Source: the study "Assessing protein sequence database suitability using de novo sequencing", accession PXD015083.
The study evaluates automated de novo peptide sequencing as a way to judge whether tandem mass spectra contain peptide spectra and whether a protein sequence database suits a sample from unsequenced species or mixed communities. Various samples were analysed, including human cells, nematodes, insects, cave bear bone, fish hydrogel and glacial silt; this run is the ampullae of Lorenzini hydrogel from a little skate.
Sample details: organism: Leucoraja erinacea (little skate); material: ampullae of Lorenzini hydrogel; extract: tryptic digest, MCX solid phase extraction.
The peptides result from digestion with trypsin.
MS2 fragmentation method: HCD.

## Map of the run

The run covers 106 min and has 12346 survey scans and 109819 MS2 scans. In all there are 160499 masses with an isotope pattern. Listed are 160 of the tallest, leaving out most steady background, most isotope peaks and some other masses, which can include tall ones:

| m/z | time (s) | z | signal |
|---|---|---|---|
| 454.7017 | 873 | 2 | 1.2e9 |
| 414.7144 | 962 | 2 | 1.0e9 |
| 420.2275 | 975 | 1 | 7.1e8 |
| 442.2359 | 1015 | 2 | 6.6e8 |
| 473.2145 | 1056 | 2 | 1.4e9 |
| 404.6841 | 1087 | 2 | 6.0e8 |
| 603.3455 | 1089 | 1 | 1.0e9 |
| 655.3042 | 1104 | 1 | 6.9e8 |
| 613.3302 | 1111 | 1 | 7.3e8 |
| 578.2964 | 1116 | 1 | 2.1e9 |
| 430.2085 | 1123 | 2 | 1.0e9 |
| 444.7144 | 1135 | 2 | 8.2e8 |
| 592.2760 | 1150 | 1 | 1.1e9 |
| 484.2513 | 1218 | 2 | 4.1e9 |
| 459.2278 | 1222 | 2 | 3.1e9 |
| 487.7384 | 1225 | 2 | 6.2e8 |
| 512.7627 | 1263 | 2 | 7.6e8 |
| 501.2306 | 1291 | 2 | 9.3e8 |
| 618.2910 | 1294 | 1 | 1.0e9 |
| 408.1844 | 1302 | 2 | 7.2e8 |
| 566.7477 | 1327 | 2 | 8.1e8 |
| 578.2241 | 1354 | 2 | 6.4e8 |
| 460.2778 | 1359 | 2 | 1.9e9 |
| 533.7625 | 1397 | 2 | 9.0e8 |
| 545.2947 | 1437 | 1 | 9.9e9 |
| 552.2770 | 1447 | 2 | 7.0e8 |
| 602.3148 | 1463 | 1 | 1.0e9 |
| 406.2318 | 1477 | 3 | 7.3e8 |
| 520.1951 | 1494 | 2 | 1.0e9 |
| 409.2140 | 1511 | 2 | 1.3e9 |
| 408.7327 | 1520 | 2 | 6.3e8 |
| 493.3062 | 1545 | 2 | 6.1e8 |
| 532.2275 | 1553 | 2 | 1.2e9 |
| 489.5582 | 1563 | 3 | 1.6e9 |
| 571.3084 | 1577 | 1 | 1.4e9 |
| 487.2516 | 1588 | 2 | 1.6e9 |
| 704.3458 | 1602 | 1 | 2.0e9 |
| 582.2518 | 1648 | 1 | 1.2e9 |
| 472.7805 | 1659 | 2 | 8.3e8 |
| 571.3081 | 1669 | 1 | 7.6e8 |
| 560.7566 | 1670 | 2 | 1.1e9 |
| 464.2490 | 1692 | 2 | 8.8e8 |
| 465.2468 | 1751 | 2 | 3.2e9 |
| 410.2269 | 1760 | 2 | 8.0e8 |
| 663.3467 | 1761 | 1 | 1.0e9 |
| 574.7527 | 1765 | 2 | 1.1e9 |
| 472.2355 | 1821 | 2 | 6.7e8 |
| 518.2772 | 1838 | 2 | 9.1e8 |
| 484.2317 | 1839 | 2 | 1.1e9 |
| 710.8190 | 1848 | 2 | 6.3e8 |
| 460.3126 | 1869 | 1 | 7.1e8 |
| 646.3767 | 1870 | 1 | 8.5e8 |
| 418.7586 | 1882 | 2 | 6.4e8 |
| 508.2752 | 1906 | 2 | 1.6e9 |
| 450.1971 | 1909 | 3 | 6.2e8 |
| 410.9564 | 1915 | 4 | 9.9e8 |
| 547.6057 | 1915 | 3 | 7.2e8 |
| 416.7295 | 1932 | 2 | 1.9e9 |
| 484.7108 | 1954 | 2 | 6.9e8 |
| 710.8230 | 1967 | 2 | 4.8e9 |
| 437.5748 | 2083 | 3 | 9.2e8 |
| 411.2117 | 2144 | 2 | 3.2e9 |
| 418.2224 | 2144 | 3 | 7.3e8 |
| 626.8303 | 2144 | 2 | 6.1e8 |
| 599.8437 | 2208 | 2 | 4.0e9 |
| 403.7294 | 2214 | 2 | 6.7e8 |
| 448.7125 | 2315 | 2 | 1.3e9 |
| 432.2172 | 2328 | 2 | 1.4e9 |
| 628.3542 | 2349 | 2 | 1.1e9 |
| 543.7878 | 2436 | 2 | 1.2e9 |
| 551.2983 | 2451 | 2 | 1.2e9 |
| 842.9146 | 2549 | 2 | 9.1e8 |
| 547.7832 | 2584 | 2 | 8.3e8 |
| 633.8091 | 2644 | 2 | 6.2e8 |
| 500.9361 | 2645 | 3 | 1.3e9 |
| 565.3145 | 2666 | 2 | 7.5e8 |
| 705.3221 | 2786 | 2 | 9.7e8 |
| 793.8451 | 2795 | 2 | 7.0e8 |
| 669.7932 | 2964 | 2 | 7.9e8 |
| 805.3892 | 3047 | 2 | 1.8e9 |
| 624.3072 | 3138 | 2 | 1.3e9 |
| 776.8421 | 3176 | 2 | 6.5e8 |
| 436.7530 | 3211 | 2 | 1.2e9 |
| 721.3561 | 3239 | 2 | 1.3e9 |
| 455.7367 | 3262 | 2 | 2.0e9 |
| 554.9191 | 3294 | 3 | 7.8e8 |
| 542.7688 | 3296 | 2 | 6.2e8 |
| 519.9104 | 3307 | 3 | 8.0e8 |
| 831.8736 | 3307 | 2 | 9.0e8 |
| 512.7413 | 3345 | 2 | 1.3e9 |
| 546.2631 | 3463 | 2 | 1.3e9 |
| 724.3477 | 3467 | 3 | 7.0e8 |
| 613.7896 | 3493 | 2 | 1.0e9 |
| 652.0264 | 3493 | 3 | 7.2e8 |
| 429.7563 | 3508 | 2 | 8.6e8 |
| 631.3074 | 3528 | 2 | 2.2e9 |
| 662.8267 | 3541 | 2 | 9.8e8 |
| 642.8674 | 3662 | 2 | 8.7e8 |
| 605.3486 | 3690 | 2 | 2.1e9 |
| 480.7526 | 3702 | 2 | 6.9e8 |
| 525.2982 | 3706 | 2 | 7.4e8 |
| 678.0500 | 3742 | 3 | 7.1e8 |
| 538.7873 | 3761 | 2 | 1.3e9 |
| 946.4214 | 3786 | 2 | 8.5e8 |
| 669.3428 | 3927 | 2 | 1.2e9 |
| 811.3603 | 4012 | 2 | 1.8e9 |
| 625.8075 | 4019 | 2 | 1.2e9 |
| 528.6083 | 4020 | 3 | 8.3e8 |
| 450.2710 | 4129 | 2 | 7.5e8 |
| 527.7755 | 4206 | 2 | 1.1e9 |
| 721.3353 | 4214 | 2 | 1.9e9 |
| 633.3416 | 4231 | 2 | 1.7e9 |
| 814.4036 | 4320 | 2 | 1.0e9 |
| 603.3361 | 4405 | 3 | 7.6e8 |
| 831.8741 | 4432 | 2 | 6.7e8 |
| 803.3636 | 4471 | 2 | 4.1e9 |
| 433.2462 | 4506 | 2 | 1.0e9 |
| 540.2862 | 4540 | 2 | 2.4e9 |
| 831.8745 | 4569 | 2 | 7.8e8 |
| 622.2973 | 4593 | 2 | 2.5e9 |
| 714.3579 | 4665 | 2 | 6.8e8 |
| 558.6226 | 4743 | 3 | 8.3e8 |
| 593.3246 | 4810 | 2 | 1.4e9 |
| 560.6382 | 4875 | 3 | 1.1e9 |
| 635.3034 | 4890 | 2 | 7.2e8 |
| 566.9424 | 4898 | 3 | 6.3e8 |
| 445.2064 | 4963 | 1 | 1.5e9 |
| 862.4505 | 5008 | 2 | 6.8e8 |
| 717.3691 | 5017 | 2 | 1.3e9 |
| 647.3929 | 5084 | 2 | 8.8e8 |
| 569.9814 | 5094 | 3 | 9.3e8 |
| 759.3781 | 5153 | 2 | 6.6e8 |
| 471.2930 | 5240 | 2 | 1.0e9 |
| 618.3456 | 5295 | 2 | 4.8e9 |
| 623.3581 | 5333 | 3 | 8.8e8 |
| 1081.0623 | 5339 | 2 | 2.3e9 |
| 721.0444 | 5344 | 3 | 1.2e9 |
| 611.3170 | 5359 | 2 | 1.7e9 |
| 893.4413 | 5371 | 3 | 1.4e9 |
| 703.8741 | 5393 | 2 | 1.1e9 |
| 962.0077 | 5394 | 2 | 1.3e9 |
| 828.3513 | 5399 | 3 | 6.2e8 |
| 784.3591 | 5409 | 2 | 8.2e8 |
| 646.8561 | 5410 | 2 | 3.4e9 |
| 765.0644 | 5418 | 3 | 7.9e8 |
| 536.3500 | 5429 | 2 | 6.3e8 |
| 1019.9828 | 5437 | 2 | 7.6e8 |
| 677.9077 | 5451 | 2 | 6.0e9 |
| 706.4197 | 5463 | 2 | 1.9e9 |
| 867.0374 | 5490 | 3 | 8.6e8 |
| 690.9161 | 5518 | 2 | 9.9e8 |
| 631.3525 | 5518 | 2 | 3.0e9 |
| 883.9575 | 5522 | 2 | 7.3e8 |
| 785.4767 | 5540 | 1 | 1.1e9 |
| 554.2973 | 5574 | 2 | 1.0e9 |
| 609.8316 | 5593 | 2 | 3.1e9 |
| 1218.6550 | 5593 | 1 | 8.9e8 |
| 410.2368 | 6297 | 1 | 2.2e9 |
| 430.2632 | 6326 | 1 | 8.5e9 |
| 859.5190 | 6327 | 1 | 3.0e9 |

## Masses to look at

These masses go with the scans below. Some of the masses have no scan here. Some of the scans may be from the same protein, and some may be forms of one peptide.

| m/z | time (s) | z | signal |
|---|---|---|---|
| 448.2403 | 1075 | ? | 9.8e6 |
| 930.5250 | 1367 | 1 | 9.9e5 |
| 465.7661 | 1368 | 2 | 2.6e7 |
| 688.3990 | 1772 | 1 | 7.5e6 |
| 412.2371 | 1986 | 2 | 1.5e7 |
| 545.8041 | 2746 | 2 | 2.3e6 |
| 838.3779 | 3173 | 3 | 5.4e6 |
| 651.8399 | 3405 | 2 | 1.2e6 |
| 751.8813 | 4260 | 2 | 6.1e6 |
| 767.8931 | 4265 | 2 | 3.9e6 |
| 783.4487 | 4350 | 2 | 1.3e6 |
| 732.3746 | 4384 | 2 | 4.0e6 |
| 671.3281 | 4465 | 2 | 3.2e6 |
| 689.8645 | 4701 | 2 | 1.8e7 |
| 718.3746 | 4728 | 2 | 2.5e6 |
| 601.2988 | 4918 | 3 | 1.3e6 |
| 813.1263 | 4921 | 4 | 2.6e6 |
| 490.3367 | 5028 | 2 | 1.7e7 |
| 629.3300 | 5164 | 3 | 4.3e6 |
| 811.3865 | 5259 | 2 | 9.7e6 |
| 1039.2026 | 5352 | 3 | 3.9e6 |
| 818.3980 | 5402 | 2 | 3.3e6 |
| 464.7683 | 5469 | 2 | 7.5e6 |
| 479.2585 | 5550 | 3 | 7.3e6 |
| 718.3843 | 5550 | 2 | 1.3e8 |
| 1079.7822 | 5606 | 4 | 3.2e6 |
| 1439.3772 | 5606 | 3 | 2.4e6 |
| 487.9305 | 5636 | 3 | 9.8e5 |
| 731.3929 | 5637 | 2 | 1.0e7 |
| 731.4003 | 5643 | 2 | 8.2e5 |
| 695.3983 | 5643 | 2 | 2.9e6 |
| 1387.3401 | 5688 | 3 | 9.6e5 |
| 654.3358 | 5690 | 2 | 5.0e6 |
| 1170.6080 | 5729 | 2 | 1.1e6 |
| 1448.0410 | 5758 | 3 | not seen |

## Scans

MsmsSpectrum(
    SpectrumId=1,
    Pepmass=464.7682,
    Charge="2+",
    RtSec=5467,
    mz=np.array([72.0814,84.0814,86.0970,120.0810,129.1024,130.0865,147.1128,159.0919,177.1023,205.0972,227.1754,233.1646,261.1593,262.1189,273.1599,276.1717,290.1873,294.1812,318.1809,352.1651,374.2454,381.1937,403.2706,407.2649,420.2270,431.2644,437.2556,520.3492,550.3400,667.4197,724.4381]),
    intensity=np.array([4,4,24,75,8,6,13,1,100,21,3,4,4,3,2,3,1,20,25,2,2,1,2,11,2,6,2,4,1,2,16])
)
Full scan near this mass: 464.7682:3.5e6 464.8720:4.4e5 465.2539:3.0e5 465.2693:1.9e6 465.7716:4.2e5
Top candidate: GFGFILFK (prob. 99%)
From: Heterogeneous nuclear ribonucleoprotein A/B (HNRNPAB, Q99729, Homo sapiens)
Annotation: 84.0814 (imm K-17), 86.0970 (imm L/I), 120.0810 (imm F), 129.1024 (y1-18), 130.0865 (y1-17), 147.1128 (y1), 177.1023 (a2), 205.0972 (b2), 227.1754 (IL internal), 233.1646 (FI-28 internal), 261.1593 (FI internal), 262.1189 (b3), 276.1717 (y2-18), 294.1812 (y2), 318.1809 (GFI internal), 352.1651 (FGF internal), 374.2454 (FIL internal), 407.2649 (y3), 431.2644 (GFIL internal), 520.3492 (y4), 667.4197 (y5), 724.4381 (y6)

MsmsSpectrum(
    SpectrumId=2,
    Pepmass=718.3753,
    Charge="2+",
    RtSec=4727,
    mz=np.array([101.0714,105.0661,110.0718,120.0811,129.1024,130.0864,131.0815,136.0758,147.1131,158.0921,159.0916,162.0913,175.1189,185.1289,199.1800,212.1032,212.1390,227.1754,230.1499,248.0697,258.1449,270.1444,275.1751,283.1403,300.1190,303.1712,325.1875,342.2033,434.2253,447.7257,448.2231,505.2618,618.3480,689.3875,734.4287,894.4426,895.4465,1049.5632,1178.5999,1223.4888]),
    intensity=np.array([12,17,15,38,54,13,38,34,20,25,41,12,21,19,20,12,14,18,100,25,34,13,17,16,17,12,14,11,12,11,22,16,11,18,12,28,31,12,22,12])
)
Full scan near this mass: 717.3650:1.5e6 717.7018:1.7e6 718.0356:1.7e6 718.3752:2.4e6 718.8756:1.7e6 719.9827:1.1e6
Top candidate: [Carbamidomethyl]-TVENFVALATGEK (prob. 60%); other (prob. 40%)
From: Peptidyl-prolyl cis-trans isomerase C (PPIC, P45877, Homo sapiens), if the peptide is right
Annotation: 120.0811 (imm F), 129.1024 (y1-18), 130.0864 (y1-17), 131.0815 (a1), 147.1131 (y1), 230.1499 (a2), 258.1449 (b2), 434.2253 (y4), 505.2618 (y5), 618.3480 (y6), 689.3875 (y7), 1049.5632 (y10), 1178.5999 (y11)

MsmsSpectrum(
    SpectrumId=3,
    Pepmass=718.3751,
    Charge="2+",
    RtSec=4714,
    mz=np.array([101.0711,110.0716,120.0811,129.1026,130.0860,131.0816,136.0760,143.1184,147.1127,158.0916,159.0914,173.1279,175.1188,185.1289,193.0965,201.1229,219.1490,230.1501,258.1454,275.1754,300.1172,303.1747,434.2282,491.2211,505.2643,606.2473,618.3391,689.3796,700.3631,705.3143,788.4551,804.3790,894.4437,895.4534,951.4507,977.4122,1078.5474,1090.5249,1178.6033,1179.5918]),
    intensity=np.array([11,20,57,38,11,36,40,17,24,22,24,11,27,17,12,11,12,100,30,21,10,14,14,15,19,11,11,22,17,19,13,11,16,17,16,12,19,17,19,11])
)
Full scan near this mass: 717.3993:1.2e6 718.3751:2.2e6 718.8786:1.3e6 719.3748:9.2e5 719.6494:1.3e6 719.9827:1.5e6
Top candidate: [Carbamidomethyl]-TVENFVALATGEK (prob. 55%); other (prob. 45%)
From: Peptidyl-prolyl cis-trans isomerase C (PPIC, P45877, Homo sapiens), if the peptide is right
Annotation: 120.0811 (imm F), 129.1026 (y1-18), 130.0860 (y1-17), 131.0816 (a1), 147.1127 (y1), 185.1289 (AL internal), 230.1501 (a2), 258.1454 (b2), 434.2282 (y4), 505.2643 (y5), 618.3391 (y6), 689.3796 (y7), 788.4551 (y8), 1178.6033 (y11)

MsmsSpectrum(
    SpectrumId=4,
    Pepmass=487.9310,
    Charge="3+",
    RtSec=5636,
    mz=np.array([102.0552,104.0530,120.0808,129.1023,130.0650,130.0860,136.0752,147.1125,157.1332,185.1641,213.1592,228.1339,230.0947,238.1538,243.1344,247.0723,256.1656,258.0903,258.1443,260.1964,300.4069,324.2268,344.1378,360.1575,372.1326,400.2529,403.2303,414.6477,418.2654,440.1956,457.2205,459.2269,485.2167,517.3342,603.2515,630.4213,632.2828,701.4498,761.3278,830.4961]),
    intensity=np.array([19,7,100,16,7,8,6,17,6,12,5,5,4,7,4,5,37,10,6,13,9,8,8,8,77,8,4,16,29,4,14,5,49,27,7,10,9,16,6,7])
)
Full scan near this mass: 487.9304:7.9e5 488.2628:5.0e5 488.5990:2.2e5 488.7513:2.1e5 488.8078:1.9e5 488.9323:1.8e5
Top candidate: [Delta:H(2)C(2)]-C[Carbamidomethyl]ANLFEALVGTLK (prob. 90%)
From: Costars family protein ABRACL (ABRACL, Q9P1F3, Homo sapiens)
Annotation: 102.0552 (imm E), 120.0808 (imm F), 129.1023 (y1-18), 130.0860 (y1-17), 147.1125 (y1), 185.1641 (LV-28 internal), 213.1592 (LV internal), 228.1339 (NL internal), 230.0947 (a2), 258.0903 (b2), 258.1443 (VGT internal), 260.1964 (y2), 344.1378 (a3), 372.1326 (b3), 400.2529 (y4-18), 418.2654 (y4), 457.2205 (a4), 485.2167 (b4), 517.3342 (y5), 630.4213 (y6), 632.2828 (b5), 701.4498 (y7), 761.3278 (b6), 830.4961 (y8)

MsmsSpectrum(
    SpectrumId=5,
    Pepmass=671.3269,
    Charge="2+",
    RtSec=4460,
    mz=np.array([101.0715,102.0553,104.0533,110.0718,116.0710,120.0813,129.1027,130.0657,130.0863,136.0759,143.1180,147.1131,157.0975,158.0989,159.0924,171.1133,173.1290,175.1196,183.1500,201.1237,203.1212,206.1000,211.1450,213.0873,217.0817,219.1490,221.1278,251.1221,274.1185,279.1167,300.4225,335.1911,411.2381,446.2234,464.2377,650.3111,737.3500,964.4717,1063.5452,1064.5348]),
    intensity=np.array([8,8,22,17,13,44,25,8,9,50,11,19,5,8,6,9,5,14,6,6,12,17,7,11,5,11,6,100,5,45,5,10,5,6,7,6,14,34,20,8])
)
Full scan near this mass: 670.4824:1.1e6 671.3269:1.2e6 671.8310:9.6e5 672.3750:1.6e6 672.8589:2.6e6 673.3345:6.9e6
Top candidate: none found

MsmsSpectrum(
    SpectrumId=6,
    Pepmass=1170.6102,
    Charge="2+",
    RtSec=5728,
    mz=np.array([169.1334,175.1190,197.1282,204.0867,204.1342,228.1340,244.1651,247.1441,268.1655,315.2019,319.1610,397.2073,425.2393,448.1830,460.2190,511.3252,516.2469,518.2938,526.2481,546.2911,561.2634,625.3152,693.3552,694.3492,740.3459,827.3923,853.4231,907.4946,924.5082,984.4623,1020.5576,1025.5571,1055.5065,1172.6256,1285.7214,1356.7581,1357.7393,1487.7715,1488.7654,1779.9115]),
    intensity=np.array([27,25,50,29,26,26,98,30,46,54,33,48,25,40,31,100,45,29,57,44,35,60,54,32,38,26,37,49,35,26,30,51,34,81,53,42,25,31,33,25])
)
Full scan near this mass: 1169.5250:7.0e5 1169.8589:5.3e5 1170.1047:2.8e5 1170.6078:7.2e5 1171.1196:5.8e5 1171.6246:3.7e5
Top candidate: FGENISQAMLDIITLFNLDGK isolated at M+1 (prob. 80%); FGENISQ[Deamidated]AMLDIITLFNLDGK (prob. 10%)
From: carnitine O-palmitoyltransferase (CPT1C, V5Q8P1, Leucoraja erinaceus)
Annotation for the first candidate: 204.1342 (y2), 319.1610 (y3), 448.1830 (b4), 546.2911 (y5), 561.2634 (b5), 693.3552 (y6), 907.4946 (y8), 1020.5576 (y9)

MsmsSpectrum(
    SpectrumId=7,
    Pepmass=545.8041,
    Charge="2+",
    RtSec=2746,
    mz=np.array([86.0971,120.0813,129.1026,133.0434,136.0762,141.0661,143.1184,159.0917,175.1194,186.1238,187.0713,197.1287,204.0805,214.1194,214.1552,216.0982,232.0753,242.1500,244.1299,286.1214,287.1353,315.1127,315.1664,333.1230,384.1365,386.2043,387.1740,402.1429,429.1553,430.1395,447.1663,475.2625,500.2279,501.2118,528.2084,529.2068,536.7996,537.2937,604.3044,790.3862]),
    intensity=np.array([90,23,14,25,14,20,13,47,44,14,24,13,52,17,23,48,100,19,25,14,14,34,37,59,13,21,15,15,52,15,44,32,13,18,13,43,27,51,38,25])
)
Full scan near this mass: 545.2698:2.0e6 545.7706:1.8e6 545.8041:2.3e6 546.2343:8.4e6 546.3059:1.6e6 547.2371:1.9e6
Top candidate: no confident match

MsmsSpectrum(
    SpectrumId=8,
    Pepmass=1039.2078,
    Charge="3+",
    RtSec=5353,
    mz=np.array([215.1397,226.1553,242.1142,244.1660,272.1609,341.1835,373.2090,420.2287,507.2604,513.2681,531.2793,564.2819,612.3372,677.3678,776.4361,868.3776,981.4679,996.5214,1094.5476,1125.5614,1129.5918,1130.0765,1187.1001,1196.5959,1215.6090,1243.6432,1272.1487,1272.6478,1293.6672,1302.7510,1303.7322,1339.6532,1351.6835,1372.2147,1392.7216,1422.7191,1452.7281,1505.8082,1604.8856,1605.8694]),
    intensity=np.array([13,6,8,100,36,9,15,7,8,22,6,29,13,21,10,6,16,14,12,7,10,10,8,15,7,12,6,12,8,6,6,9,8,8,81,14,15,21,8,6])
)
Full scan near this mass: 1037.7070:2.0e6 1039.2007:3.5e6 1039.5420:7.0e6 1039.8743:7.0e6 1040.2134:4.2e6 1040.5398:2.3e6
Top candidate: [Carbamidomethyl]-TLTGTVIDSGDGVTHVIPVAEGYVIGSC[Carbamidomethyl]IK (prob. 65%); other (prob. 35%)
From: Actin-related protein 3 (ACTR3, P61158, Homo sapiens), if the peptide is right
Annotation: 215.1397 (LT internal), 244.1660 (a2), 272.1609 (b2), 373.2090 (b3), 420.2287 (y3), 507.2604 (y4), 513.2681 (b5-18), 531.2793 (b5), 564.2819 (y5), 612.3372 (b6-18), 677.3678 (y6), 776.4361 (y7), 996.5214 (y9), 1125.5614 (y10), 1129.5918 (y22^2+), 1187.1001 (y23^2+), 1196.5959 (y11), 1243.6432 (y24^2+), 1372.2147 (y27^2+), 1392.7216 (y13), 1422.7191 (y28^2+), 1505.8082 (y14), 1604.8856 (y15)

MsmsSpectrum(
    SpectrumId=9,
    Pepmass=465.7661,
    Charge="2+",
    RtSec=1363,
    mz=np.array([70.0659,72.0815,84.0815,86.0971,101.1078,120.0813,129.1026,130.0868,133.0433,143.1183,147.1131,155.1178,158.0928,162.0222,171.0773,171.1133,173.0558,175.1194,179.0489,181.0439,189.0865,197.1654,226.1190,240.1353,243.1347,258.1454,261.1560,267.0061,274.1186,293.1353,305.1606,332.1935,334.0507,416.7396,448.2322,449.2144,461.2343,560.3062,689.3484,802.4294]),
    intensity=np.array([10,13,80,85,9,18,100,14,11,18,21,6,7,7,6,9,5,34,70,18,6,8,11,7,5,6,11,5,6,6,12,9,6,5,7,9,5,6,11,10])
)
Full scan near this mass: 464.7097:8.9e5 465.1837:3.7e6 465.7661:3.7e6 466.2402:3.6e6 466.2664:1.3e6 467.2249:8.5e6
Top candidate: KLEVEANK (prob. 99%)
From: LOW QUALITY PROTEIN: spectrin beta chain, non-erythrocytic 1-like (LOC103510935, A0A3Q0IWI8, Diaphorina citri)
Annotation: 72.0815 (imm V), 84.0815 (imm K-17), 86.0971 (imm L/I), 101.1078 (a1), 129.1026 (y1-18), 130.0868 (y1-17), 147.1131 (y1), 261.1560 (y2), 332.1935 (y3), 461.2343 (y4), 560.3062 (y5), 689.3484 (y6), 802.4294 (y7)

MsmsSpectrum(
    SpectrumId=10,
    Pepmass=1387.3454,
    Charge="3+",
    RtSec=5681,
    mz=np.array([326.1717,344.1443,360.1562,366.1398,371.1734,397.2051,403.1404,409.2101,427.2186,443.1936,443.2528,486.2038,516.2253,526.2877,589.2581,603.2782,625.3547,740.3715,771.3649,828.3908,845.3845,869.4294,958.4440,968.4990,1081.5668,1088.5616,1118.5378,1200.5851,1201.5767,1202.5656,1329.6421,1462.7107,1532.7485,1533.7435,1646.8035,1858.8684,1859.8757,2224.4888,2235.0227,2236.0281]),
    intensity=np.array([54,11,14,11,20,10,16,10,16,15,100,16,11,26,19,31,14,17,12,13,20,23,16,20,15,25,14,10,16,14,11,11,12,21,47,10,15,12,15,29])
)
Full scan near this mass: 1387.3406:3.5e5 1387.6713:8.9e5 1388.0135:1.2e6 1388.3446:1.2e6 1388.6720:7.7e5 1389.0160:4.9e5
Top candidate: FLGPEIFFHPEFANPDFTQPISEVVDEVIQNC[Carbamidomethyl]PIDV (prob. 60%); other (prob. 40%)
From: Actin-related protein 3 (ACTR3, P61158, Homo sapiens), if the peptide is right
Annotation: 326.1717 (PID internal), 344.1443 (VDE internal), 360.1562 (PDF internal), 371.1734 (C[Carbamidomethyl]PI internal), 397.2051 (LGPE internal), 403.1404 (QNC[Carbamidomethyl] internal), 427.2186 (PISE internal), 443.2528 (y4), 486.2038 (C[Carbamidomethyl]PID internal), 516.2253 (IQNC[Carbamidomethyl] internal), 526.2877 (PISEV internal), 589.2581 (PDFTQ internal), 603.2782 (y5), 625.3547 (PISEVV internal), 845.3845 (y7), 1088.5616 (b9), 1532.7485 (b13), 1533.7435 (b13 iso1), 1646.8035 (b14), 1858.8684 (b16), 1859.8757 (b16 iso1), 2235.0227 (b19), 2236.0281 (b19 iso1)

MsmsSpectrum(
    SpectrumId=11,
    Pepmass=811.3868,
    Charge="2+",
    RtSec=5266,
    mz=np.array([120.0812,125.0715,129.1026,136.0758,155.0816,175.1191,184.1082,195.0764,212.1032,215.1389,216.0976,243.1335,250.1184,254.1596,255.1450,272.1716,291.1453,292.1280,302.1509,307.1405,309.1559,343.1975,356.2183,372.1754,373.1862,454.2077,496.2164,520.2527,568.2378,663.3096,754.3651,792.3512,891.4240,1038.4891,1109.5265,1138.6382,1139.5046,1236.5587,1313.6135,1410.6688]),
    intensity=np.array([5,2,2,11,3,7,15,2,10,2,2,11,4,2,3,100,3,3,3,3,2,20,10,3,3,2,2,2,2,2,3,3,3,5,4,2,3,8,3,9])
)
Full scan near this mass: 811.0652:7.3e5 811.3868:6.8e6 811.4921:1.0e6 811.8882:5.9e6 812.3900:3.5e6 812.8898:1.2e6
Top candidate: NPPGFAFVEFEDPR (prob. 99%)
From: Serine/arginine-rich splicing factor 3 (SRSF3, P84103, Homo sapiens) (or a close relative)
Annotation: 120.0812 (imm F), 155.0816 (PG internal), 175.1191 (y1), 184.1082 (a2), 195.0764 (b2-17), 212.1032 (b2), 254.1596 (y2-18), 255.1450 (y2-17), 272.1716 (y2), 291.1453 (b3-18), 292.1280 (b3-17), 302.1509 (PGF internal), 309.1559 (b3), 373.1862 (PGFA internal), 496.2164 (b5-17), 520.2527 (PGFAF internal), 663.3096 (y5), 754.3651 (y13^2+), 792.3512 (y6), 891.4240 (y7), 1038.4891 (y8), 1109.5265 (y9), 1313.6135 (y11), 1410.6688 (y12)

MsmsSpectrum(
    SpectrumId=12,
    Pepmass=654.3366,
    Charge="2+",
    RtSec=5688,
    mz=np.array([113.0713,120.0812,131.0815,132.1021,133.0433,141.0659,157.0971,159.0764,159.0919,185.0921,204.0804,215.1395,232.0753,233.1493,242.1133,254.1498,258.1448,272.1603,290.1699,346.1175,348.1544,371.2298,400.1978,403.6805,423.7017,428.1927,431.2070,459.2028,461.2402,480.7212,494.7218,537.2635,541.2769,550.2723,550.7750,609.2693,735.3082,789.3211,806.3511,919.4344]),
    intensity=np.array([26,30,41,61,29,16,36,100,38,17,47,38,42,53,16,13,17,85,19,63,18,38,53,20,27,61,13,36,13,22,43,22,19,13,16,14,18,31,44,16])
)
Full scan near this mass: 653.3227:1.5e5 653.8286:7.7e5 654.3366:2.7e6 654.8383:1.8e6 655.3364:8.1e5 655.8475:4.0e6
Top candidate: C[Carbamidomethyl]ANLFEALVGTL (prob. 99%)
From: Costars family protein ABRACL (ABRACL, Q9P1F3, Homo sapiens)
Annotation: 120.0812 (imm F), 131.0815 (GT-28 internal), 132.1021 (y1), 133.0433 (a1), 141.0659 (GT-18 internal), 157.0971 (VG internal), 159.0764 (GT internal), 204.0804 (a2), 215.1395 (y2-18), 232.0753 (b2), 233.1493 (y2), 258.1448 (VGT internal), 272.1603 (y3-18), 290.1699 (y3), 346.1175 (b3), 348.1544 (FEA internal), 371.2298 (y4-18), 431.2070 (a4), 459.2028 (b4), 461.2402 (LFEA internal), 735.3082 (b6), 789.3211 (b7-17), 806.3511 (b7), 919.4344 (b8)

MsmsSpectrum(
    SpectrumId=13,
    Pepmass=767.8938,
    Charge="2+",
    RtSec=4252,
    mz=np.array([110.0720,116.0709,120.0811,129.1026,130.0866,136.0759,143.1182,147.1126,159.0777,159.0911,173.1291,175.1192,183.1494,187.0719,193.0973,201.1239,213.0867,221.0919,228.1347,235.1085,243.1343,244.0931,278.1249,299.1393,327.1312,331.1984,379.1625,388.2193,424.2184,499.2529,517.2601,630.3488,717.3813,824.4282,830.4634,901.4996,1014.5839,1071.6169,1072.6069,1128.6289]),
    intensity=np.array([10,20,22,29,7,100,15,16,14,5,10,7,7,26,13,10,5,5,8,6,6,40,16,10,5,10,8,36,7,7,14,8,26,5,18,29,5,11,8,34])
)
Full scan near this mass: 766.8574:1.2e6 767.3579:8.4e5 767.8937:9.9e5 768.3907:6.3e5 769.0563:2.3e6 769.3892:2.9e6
Top candidate: unidentified

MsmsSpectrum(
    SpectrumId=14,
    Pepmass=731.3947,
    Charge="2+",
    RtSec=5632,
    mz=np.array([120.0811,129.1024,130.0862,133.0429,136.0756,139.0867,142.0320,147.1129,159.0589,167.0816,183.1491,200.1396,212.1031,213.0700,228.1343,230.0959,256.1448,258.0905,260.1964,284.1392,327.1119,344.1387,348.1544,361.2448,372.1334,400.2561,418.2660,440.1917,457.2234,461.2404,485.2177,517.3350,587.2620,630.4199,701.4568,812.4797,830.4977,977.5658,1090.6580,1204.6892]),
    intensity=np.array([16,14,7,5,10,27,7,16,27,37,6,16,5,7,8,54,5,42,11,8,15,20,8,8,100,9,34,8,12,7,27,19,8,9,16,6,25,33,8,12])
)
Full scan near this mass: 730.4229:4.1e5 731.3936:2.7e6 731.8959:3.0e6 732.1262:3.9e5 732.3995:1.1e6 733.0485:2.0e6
The same neutral mass as scan 4, at another charge and at about the same time. The peaks in common include that scan's b4, y1, y2, y4, y5, y6, y7 and y8.
Top candidate: [Delta:H(2)C(2)]-C[Carbamidomethyl]ANLFEALVGTLK (prob. 90%)
From: Costars family protein ABRACL (ABRACL, Q9P1F3, Homo sapiens)
Annotation: 120.0811 (imm F), 129.1024 (y1-18), 130.0862 (y1-17), 133.0429 (imm C(cam)), 147.1129 (y1), 159.0589 (a1), 200.1396 (NL-28 internal), 228.1343 (NL internal), 230.0959 (a2), 258.0905 (b2), 260.1964 (y2), 344.1387 (a3), 348.1544 (FEA internal), 361.2448 (y3), 372.1334 (b3), 400.2561 (y4-18), 418.2660 (y4), 457.2234 (a4), 461.2404 (LFEA internal), 485.2177 (b4), 517.3350 (y5), 630.4199 (y6), 701.4568 (y7), 812.4797 (y8-18), 830.4977 (y8), 977.5658 (y9), 1090.6580 (y10), 1204.6892 (y11)

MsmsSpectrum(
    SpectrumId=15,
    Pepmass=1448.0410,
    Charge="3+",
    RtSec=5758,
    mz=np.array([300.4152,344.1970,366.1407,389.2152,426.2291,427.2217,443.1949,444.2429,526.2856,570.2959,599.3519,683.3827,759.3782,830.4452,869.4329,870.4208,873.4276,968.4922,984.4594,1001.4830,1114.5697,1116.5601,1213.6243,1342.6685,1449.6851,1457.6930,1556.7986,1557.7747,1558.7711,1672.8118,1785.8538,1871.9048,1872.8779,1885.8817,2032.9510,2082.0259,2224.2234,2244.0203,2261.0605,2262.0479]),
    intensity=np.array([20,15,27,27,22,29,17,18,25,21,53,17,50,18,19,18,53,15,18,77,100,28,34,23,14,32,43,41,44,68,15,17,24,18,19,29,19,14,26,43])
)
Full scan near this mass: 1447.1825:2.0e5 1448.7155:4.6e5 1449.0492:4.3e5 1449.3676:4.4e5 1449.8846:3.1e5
Top candidate: [Delta:H(2)C(2)]-FLGPEIFFHPEFANPDFTQPISEVVDEVIQNC[Carbamidomethyl]PIDVR (prob. 80%); other (prob. 20%)
From: Actin-related protein 3 (ACTR3, P61158, Homo sapiens), if the peptide is right
Annotation: 344.1970 (b3), 389.2152 (y3), 427.2217 (PISE internal), 526.2856 (PISEV internal), 570.2959 (b5), 599.3519 (y5), 683.3827 (b6), 759.3782 (y6), 830.4452 (b7), 873.4276 (y7), 984.4594 (y8-17), 1001.4830 (y8), 1114.5697 (b9), 1213.6243 (y10), 1342.6685 (y11), 1457.6930 (y12), 1556.7986 (y13), 1558.7711 (b13), 1672.8118 (b14), 1871.9048 (y16), 2082.0259 (y18), 2244.0203 (b19-17), 2261.0605 (b19), 2262.0479 (b19 iso1)

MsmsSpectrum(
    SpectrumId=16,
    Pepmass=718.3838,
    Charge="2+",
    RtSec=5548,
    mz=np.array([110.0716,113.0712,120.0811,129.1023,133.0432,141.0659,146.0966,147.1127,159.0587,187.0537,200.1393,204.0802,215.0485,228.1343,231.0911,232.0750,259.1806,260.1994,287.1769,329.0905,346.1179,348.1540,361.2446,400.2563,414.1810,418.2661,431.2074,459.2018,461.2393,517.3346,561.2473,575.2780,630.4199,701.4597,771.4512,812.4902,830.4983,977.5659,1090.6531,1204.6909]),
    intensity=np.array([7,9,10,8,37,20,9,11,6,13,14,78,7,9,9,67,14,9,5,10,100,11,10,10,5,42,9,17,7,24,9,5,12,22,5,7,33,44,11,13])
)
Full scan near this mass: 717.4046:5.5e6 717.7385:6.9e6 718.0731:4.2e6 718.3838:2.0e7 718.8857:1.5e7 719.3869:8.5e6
Against scan 4, this peptide measures about 26.02 Da lighter. The peaks in common include that scan's y1, y2, y4, y5, y6, y7 and y8. Moved by the same mass: that scan's b2 to 232.0750, b3 to 346.1179, b4 to 459.2018.
Top candidate: C[Carbamidomethyl]ANLFEALVGTLK (prob. 99%)
From: Costars family protein ABRACL (ABRACL, Q9P1F3, Homo sapiens)
Annotation: 120.0811 (imm F), 129.1023 (y1-18), 133.0432 (a1), 147.1127 (y1), 200.1393 (NL-28 internal), 204.0802 (a2), 228.1343 (NL internal), 232.0750 (b2), 260.1994 (y2), 329.0905 (b3-17), 346.1179 (b3), 348.1540 (FEA internal), 361.2446 (y3), 400.2563 (y4-18), 418.2661 (y4), 431.2074 (a4), 459.2018 (b4), 461.2393 (LFEA internal), 517.3346 (y5), 630.4199 (y6), 701.4597 (y7), 812.4902 (y8-18), 830.4983 (y8), 977.5659 (y9), 1090.6531 (y10), 1204.6909 (y11)

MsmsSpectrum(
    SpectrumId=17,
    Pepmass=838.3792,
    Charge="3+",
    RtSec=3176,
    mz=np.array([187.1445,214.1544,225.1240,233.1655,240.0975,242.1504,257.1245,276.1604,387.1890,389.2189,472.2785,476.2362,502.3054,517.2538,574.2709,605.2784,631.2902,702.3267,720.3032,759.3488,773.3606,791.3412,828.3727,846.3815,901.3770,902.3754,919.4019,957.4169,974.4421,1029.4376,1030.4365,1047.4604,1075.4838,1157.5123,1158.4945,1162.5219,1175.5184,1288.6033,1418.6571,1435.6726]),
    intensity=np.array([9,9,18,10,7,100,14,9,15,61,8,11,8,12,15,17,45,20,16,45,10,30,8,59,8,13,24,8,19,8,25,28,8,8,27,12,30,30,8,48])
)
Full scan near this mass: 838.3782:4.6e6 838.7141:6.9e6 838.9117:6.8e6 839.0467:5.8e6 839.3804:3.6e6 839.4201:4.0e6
Top candidate: no reliable match

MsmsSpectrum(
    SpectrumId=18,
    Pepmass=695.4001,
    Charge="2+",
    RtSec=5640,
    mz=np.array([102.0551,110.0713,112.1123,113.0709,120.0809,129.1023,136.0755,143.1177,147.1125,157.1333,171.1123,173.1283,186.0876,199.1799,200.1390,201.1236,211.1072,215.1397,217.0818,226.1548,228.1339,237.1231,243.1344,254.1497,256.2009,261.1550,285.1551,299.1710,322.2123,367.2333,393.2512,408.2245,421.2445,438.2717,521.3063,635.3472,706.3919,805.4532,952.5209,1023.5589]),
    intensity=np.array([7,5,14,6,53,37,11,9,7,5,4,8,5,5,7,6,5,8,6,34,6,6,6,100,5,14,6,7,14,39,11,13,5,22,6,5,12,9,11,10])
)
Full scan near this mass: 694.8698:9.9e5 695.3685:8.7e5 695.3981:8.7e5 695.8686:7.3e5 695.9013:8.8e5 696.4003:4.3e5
Top candidate: [Delta:H(2)C(2)]-LNLAFVANLFNK (prob. 85%); other (prob. 15%)
From: Plastin-3 (PLS3, P13797, Homo sapiens)
Annotation: 112.1123 (a1), 120.0809 (imm F), 129.1023 (y1-18), 143.1177 (VA-28 internal), 147.1125 (y1), 171.1123 (VA internal), 186.0876 (AN internal), 200.1390 (NL-28 internal), 226.1548 (a2), 228.1339 (NL internal), 237.1231 (b2-17), 254.1497 (b2), 261.1550 (y2), 285.1551 (VAN internal), 299.1710 (NLA internal), 367.2333 (b3), 408.2245 (y3), 421.2445 (b4-17), 438.2717 (b4), 521.3063 (y4), 635.3472 (y5), 706.3919 (y6), 805.4532 (y7), 952.5209 (y8), 1023.5589 (y9)

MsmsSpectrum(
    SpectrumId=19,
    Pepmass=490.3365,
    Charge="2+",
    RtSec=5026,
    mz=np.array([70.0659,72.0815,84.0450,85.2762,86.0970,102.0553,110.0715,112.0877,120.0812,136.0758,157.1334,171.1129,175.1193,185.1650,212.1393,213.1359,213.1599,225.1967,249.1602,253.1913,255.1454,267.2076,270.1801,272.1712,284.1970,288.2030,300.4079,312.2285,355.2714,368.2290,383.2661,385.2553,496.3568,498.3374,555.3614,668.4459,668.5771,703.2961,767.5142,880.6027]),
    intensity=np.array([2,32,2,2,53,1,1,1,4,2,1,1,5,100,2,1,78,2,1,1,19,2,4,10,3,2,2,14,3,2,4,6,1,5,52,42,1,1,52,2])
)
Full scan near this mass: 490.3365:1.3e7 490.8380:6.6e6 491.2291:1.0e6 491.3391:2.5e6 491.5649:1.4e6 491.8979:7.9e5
Top candidate: LVVLGIRPI (prob. 98%)
From: Regulator of nonsense transcripts 1 (UPF1, Q92900, Homo sapiens)
Annotation: 70.0659 (imm P), 72.0815 (imm V), 86.0970 (imm L/I), 112.0877 (imm R-17), 171.1129 (LG internal), 185.1650 (a2), 213.1599 (b2), 270.1801 (VLG internal), 284.1970 (LGI internal), 312.2285 (b3), 368.2290 (y3-17), 383.2661 (VLGI internal), 385.2553 (y3), 498.3374 (y4), 555.3614 (y5), 668.4459 (y6), 767.5142 (y7)

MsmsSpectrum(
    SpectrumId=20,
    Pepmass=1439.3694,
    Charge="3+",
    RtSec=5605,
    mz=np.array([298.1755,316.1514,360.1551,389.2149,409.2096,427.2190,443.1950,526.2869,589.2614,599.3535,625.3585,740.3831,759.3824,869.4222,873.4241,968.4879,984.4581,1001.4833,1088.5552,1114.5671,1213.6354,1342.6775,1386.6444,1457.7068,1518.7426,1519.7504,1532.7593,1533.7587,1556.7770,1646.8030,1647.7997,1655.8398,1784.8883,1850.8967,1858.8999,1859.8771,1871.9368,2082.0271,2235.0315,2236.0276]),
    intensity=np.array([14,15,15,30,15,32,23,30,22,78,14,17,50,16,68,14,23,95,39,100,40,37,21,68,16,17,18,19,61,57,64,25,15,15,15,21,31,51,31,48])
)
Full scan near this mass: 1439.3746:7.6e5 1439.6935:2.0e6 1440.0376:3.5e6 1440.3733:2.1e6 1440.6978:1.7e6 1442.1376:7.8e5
Top candidate: FLGPEIFFHPEFANPDFTQPISEVVDEVIQNC[Carbamidomethyl]PIDVR (prob. 99%)
From: Actin-related protein 3 (ACTR3, P61158, Homo sapiens)
Annotation: 298.1755 (PIS internal), 316.1514 (SEV internal), 360.1551 (PDF internal), 389.2149 (y3), 427.2190 (PISE internal), 526.2869 (PISEV internal), 589.2614 (PDFTQ internal), 599.3535 (y5), 625.3585 (PISEVV internal), 759.3824 (y6), 873.4241 (y7), 984.4581 (y8-17), 1001.4833 (y8), 1088.5552 (b9), 1114.5671 (y9), 1213.6354 (y10), 1342.6775 (y11), 1457.7068 (y12), 1532.7593 (b13), 1533.7587 (b13 iso1), 1556.7770 (y13), 1646.8030 (b14), 1647.7997 (b14 iso1), 1655.8398 (y14), 1784.8883 (y15)

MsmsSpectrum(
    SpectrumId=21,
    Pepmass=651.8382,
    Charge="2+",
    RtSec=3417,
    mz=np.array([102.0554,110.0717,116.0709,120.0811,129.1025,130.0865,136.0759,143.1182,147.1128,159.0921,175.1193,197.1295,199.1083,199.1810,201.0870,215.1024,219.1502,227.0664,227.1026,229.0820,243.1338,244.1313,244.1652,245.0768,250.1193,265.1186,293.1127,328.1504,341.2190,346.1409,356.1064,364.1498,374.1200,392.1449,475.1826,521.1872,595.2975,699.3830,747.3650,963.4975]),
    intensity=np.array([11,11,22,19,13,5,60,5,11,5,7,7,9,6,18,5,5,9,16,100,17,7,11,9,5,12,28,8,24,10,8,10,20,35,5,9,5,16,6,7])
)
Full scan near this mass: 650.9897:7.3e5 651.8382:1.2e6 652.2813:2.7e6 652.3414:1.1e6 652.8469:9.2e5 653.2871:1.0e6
Top candidate: IPETYPFNPPK (prob. 98%)
From: Ubiquitin-conjugating enzyme E2 K (UBE2K, P61086, Homo sapiens)
Annotation: 102.0554 (imm E), 120.0811 (imm F), 129.1025 (y1-18), 130.0865 (y1-17), 136.0759 (imm Y), 147.1128 (y1), 244.1652 (y2), 328.1504 (PET internal), 341.2190 (y3), 595.2975 (y10^2+), 699.3830 (y6), 963.4975 (y8)

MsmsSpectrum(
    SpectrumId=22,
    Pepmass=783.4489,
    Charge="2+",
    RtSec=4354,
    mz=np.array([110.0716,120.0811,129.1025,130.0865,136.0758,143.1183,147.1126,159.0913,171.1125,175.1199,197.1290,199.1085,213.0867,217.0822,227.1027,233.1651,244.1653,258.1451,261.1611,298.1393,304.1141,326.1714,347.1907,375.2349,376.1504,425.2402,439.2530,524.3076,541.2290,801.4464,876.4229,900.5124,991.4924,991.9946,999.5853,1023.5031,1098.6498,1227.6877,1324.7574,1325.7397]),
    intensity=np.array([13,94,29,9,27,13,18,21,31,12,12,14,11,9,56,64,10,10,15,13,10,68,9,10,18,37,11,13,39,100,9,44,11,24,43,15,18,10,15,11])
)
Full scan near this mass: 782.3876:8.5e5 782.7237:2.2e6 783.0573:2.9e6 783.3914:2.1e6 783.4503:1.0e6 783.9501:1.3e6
Top candidate: unidentified

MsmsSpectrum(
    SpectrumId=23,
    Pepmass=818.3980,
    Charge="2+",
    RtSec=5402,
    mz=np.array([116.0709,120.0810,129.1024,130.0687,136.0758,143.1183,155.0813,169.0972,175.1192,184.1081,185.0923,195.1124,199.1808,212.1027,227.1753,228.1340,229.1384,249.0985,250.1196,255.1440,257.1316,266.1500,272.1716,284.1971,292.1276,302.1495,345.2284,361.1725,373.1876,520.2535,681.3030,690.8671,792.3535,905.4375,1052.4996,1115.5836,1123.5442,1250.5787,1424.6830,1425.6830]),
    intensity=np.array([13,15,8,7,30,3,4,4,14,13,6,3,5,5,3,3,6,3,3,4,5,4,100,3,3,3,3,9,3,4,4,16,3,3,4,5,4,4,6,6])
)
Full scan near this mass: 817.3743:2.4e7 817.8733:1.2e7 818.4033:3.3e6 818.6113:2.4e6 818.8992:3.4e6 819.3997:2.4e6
Top candidate: NPPGFAFVEFED[Methyl]PR (prob. 15%); NPPGFAFVE[Methyl]FEDPR (prob. 10%); NPPGFAFVEFE[Methyl]DPR (prob. 10%); other (prob. 65%)
From: Serine/arginine-rich splicing factor 3 (SRSF3, P84103, Homo sapiens) (or a close relative), if the peptide is right
Annotation for the first candidate: 120.0810 (imm F), 155.0813 (PG internal), 175.1192 (y1), 184.1081 (a2), 195.1124 (PP internal), 212.1027 (b2), 255.1440 (y2-17), 272.1716 (y2), 292.1276 (b3-17), 302.1495 (PGF internal), 373.1876 (PGFA internal), 520.2535 (PGFAF internal), 905.4375 (y7), 1052.4996 (y8), 1123.5442 (y9), 1424.6830 (y12), 1425.6830 (y12 iso1)

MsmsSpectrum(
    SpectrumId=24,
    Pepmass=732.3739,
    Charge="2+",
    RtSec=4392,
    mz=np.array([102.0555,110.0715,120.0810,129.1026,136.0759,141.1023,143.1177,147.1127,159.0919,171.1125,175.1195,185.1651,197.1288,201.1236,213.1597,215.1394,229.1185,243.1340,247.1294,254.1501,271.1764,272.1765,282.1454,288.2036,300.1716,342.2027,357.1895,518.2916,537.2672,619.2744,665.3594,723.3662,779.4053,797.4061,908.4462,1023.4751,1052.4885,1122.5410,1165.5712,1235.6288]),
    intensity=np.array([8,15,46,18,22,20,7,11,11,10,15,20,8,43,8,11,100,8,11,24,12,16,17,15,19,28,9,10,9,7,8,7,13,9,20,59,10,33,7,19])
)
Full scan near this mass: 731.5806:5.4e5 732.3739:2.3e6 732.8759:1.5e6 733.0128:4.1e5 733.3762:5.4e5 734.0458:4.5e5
Top candidate: unassigned

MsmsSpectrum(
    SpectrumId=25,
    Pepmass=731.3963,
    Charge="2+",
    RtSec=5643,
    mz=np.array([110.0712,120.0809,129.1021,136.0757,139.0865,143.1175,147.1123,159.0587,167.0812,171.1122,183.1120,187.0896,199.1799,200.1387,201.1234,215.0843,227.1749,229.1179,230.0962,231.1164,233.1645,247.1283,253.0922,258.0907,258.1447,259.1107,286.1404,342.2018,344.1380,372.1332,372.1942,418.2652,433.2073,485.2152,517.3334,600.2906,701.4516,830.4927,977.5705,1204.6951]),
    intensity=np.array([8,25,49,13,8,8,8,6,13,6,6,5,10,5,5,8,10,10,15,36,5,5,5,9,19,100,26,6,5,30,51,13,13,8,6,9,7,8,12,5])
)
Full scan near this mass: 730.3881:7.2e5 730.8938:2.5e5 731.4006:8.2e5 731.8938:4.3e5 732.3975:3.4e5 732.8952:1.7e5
The same precursor as scan 14 and at about the same time. Recurring here: scan 14's b4, y1, y4, y5, y7, y8, y9 and y11.
Top candidate: [Delta:H(2)C(2)]-C[Carbamidomethyl]ANLFEALVGTLK (prob. 85%); other (prob. 15%)
From: Costars family protein ABRACL (ABRACL, Q9P1F3, Homo sapiens)
Annotation: 120.0809 (imm F), 129.1021 (y1-18), 147.1123 (y1), 159.0587 (a1), 230.0962 (a2), 258.0907 (b2), 258.1447 (VGT internal), 344.1380 (a3), 372.1332 (b3), 418.2652 (y4), 485.2152 (b4), 517.3334 (y5), 701.4516 (y7), 830.4927 (y8), 977.5705 (y9), 1204.6951 (y11)

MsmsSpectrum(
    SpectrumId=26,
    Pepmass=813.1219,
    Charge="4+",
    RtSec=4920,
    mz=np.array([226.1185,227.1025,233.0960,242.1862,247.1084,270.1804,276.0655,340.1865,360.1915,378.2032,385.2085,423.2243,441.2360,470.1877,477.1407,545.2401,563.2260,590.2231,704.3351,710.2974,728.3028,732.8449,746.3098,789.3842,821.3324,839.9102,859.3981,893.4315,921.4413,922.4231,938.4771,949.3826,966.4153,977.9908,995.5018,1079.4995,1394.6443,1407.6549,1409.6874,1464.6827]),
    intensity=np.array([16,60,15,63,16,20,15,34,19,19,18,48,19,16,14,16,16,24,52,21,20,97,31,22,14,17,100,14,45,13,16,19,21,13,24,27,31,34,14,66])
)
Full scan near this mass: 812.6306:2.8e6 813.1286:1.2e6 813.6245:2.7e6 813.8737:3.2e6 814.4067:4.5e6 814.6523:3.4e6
Top candidate: unknown

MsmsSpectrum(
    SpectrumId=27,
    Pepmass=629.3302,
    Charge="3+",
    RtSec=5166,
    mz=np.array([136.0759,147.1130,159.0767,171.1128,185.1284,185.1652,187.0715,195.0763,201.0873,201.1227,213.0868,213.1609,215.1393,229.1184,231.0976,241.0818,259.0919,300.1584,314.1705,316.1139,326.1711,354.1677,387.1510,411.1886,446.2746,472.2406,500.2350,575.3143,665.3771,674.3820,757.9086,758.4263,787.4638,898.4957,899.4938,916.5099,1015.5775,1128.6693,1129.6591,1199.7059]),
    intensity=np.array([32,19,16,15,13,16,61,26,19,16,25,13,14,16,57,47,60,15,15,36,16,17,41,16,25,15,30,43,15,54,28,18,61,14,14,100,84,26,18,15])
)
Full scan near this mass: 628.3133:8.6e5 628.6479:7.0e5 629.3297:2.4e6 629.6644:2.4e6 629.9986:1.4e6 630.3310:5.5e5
Top candidate: none found

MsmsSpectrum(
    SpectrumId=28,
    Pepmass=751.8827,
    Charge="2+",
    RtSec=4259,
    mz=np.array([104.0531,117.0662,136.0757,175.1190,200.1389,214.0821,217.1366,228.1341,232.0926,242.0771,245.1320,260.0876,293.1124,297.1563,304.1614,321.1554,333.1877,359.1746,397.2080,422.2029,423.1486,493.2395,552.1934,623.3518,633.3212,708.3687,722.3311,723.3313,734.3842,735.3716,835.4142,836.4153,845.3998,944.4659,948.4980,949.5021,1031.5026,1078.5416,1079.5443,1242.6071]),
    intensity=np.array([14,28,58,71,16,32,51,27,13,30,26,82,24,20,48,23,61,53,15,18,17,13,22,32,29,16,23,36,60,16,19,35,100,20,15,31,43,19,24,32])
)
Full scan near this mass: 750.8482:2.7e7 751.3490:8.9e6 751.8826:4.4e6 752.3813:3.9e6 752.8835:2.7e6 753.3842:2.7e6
Top candidate: MINLSVPDTIDER (prob. 99%)
From: Plastin-3 (PLS3, P13797, Homo sapiens) (or a close relative)
Annotation: 104.0531 (imm M), 175.1190 (y1), 217.1366 (a2), 245.1320 (b2), 304.1614 (y2), 359.1746 (b3), 633.3212 (y5), 845.3998 (y7), 944.4659 (y8), 1031.5026 (y9)

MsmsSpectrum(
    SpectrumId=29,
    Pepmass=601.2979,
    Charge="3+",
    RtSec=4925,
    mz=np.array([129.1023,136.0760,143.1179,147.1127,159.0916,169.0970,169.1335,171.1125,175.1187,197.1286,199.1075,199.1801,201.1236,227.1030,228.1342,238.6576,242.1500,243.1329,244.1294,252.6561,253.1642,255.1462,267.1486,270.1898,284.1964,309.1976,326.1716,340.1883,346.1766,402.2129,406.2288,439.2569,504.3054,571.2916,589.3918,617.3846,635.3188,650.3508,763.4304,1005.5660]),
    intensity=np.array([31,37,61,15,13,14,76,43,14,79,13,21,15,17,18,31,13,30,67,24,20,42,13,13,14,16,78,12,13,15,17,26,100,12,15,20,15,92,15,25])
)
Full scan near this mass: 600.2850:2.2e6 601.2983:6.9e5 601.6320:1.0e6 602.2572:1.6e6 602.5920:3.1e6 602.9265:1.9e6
Top candidate: IRPHIFFDDQMFHV (prob. 99%)
From: Cytosolic 5'-nucleotidase 1A (NT5C1A, Q9BXI3, Homo sapiens)
Annotation: 175.1187 (b3-18^2+), 252.6561 (b4^2+), 253.1642 (b2-17), 255.1462 (y2), 270.1898 (b2), 309.1976 (b5^2+), 402.2129 (y3), 504.3054 (b4), 571.2916 (b9^2+), 589.3918 (a5), 617.3846 (b5), 635.3188 (b10^2+)

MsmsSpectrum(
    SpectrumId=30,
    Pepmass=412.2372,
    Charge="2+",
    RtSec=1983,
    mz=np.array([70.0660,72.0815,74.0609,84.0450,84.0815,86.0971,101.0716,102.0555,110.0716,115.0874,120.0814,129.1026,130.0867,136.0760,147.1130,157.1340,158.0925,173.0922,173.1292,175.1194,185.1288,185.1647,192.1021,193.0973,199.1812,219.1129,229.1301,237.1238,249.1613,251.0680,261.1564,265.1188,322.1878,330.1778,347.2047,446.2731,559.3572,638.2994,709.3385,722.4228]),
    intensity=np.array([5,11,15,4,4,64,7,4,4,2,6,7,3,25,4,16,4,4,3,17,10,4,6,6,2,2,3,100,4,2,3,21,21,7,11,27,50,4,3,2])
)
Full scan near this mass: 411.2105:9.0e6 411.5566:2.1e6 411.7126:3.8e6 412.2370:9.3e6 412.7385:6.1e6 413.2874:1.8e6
Top candidate: TYLVTAR (prob. 99%)
From: Cytosolic 5'-nucleotidase 1A (NT5C1A, Q9BXI3, Homo sapiens) (or a close relative)
Annotation: 72.0815 (imm V), 74.0609 (a1), 86.0971 (imm L/I), 136.0760 (imm Y), 158.0925 (y1-17), 173.0922 (TA internal), 175.1194 (y1), 229.1301 (y2-17), 237.1238 (a2), 265.1188 (b2), 330.1778 (y3-17), 347.2047 (y3), 446.2731 (y4), 559.3572 (y5), 722.4228 (y6)

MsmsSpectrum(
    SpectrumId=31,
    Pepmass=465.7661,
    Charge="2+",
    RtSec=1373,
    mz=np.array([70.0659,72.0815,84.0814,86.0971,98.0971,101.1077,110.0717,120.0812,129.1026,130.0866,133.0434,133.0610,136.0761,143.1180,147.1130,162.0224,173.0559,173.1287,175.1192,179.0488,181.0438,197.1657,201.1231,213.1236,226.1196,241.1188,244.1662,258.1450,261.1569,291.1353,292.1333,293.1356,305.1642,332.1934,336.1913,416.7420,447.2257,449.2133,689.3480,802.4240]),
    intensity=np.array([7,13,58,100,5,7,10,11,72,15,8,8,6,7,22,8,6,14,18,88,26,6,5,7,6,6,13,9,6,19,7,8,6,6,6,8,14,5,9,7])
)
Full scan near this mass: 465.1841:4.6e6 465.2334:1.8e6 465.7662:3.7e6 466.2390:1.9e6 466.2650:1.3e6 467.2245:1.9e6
Same precursor as scan 9 and at about the same time. Shared peaks include that scan's y1, y2, y3, y6 and y7.
Top candidate: KLEVEANK (prob. 85%); KDELLANK (prob. 10%)
From: LOW QUALITY PROTEIN: spectrin beta chain, non-erythrocytic 1-like (LOC103510935, A0A3Q0IWI8, Diaphorina citri)
Annotation for the first candidate: 72.0815 (imm V), 84.0814 (imm K-17), 86.0971 (imm L/I), 101.1077 (a1), 129.1026 (y1-18), 130.0866 (y1-17), 147.1130 (y1), 261.1569 (y2), 332.1934 (y3), 689.3480 (y6), 802.4240 (y7)

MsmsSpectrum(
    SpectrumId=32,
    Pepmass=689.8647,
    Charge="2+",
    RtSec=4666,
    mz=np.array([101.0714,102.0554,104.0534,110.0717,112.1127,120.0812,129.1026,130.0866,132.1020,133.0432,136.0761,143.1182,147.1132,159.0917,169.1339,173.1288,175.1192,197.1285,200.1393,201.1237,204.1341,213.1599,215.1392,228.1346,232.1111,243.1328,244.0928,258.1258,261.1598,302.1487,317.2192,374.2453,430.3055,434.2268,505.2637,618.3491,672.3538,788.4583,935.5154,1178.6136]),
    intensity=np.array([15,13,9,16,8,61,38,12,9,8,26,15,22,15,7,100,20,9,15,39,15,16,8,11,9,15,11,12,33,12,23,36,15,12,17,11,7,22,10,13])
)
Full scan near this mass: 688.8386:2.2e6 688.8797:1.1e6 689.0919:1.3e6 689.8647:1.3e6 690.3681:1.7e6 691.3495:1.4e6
Top candidate: TVENFVALATGEK (prob. 99%)
From: Peptidyl-prolyl cis-trans isomerase C (PPIC, P45877, Homo sapiens)
Annotation: 102.0554 (imm E), 120.0812 (imm F), 129.1026 (y1-18), 130.0866 (y1-17), 147.1132 (y1), 173.1288 (a2), 201.1237 (b2), 244.0928 (EN internal), 434.2268 (y4), 505.2637 (y5), 618.3491 (y6), 672.3538 (y7-17), 788.4583 (y8), 935.5154 (y9), 1178.6136 (y11)

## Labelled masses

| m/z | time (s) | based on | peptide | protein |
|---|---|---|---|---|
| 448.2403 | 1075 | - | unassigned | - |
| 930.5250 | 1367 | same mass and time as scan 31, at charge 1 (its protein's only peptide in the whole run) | KLEVEANK | LOW QUALITY PROTEIN: spectrin beta chain, non-erythrocytic 1-like (A0A3Q0IWI8) (rests on one peptide) |
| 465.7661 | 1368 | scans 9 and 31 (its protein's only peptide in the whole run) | KLEVEANK | LOW QUALITY PROTEIN: spectrin beta chain, non-erythrocytic 1-like (A0A3Q0IWI8) (rests on one peptide) |
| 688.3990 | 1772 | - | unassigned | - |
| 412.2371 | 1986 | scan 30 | TYLVTAR | NT5C1A (or a close relative) |
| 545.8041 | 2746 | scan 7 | unassigned | - |
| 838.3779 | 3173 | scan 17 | unassigned | - |
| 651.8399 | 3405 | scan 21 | IPETYPFNPPK | UBE2K |
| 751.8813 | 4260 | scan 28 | MINLSVPDTIDER | PLS3 (or a close relative) |
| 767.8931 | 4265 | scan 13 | unassigned | - |
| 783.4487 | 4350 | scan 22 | unassigned | - |
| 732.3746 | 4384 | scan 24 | unassigned | - |
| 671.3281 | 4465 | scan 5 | unassigned | - |
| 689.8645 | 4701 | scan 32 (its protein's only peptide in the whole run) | TVENFVALATGEK | PPIC (rests on one peptide) |
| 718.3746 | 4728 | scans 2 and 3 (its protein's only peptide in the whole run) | [Carbamidomethyl]-TVENFVALATGEK (uncertain) | PPIC, if the peptide is right (rests on one peptide) |
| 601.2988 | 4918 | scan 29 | IRPHIFFDDQMFHV | NT5C1A |
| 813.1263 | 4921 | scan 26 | unassigned | - |
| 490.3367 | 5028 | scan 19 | LVVLGIRPI | UPF1 |
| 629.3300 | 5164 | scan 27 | unassigned | - |
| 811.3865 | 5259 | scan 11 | NPPGFAFVEFEDPR | SRSF3 (or a close relative) |
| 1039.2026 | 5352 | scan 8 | [Carbamidomethyl]-TLTGTVIDSGDGVTHVIPVAEGYVIGSC[Carbamidomethyl]IK (uncertain) | ACTR3, if the peptide is right |
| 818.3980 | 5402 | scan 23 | NPPGFAFVEFED[Methyl]PR (only a guess) | SRSF3 (or a close relative), if the peptide is right |
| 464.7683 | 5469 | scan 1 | GFGFILFK | HNRNPAB |
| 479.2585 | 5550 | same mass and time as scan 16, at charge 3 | C[Carbamidomethyl]ANLFEALVGTLK | ABRACL |
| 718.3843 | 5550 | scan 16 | C[Carbamidomethyl]ANLFEALVGTLK | ABRACL |
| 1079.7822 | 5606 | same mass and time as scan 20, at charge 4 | FLGPEIFFHPEFANPDFTQPISEVVDEVIQNC[Carbamidomethyl]PIDVR | ACTR3 |
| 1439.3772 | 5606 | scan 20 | FLGPEIFFHPEFANPDFTQPISEVVDEVIQNC[Carbamidomethyl]PIDVR | ACTR3 |
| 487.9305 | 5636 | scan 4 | [Delta:H(2)C(2)]-C[Carbamidomethyl]ANLFEALVGTLK | ABRACL |
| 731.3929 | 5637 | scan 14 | [Delta:H(2)C(2)]-C[Carbamidomethyl]ANLFEALVGTLK | ABRACL |
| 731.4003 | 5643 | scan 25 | [Delta:H(2)C(2)]-C[Carbamidomethyl]ANLFEALVGTLK | ABRACL |
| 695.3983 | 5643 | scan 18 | [Delta:H(2)C(2)]-LNLAFVANLFNK | PLS3 |
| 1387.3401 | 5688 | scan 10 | FLGPEIFFHPEFANPDFTQPISEVVDEVIQNC[Carbamidomethyl]PIDV (uncertain) | ACTR3, if the peptide is right |
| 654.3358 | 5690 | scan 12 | C[Carbamidomethyl]ANLFEALVGTL | ABRACL |
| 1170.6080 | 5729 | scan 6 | FGENISQAMLDIITLFNLDGK isolated at M+1 (uncertain) | CPT1C |
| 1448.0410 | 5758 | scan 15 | [Delta:H(2)C(2)]-FLGPEIFFHPEFANPDFTQPISEVVDEVIQNC[Carbamidomethyl]PIDVR (uncertain) | ACTR3, if the peptide is right |

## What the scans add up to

- Scans 4, 12, 14, 16 and 25: 2 peptides of Costars family protein ABRACL (ABRACL, Q9P1F3, Homo sapiens). These scans cover residues 39-51 of its 81 residues.
- Scans 18 and 28: 2 peptides of Plastin-3 (PLS3, P13797, Homo sapiens). These scans cover residues 169-181 and 365-376 of its 630 residues. 1 of the peptides could also come from a close relative.
- Scans 29 and 30: 2 peptides of Cytosolic 5'-nucleotidase 1A (NT5C1A, Q9BXI3, Homo sapiens). These scans cover residues 277-283 and 321-334 of its 368 residues. 1 of the peptides could also come from a close relative.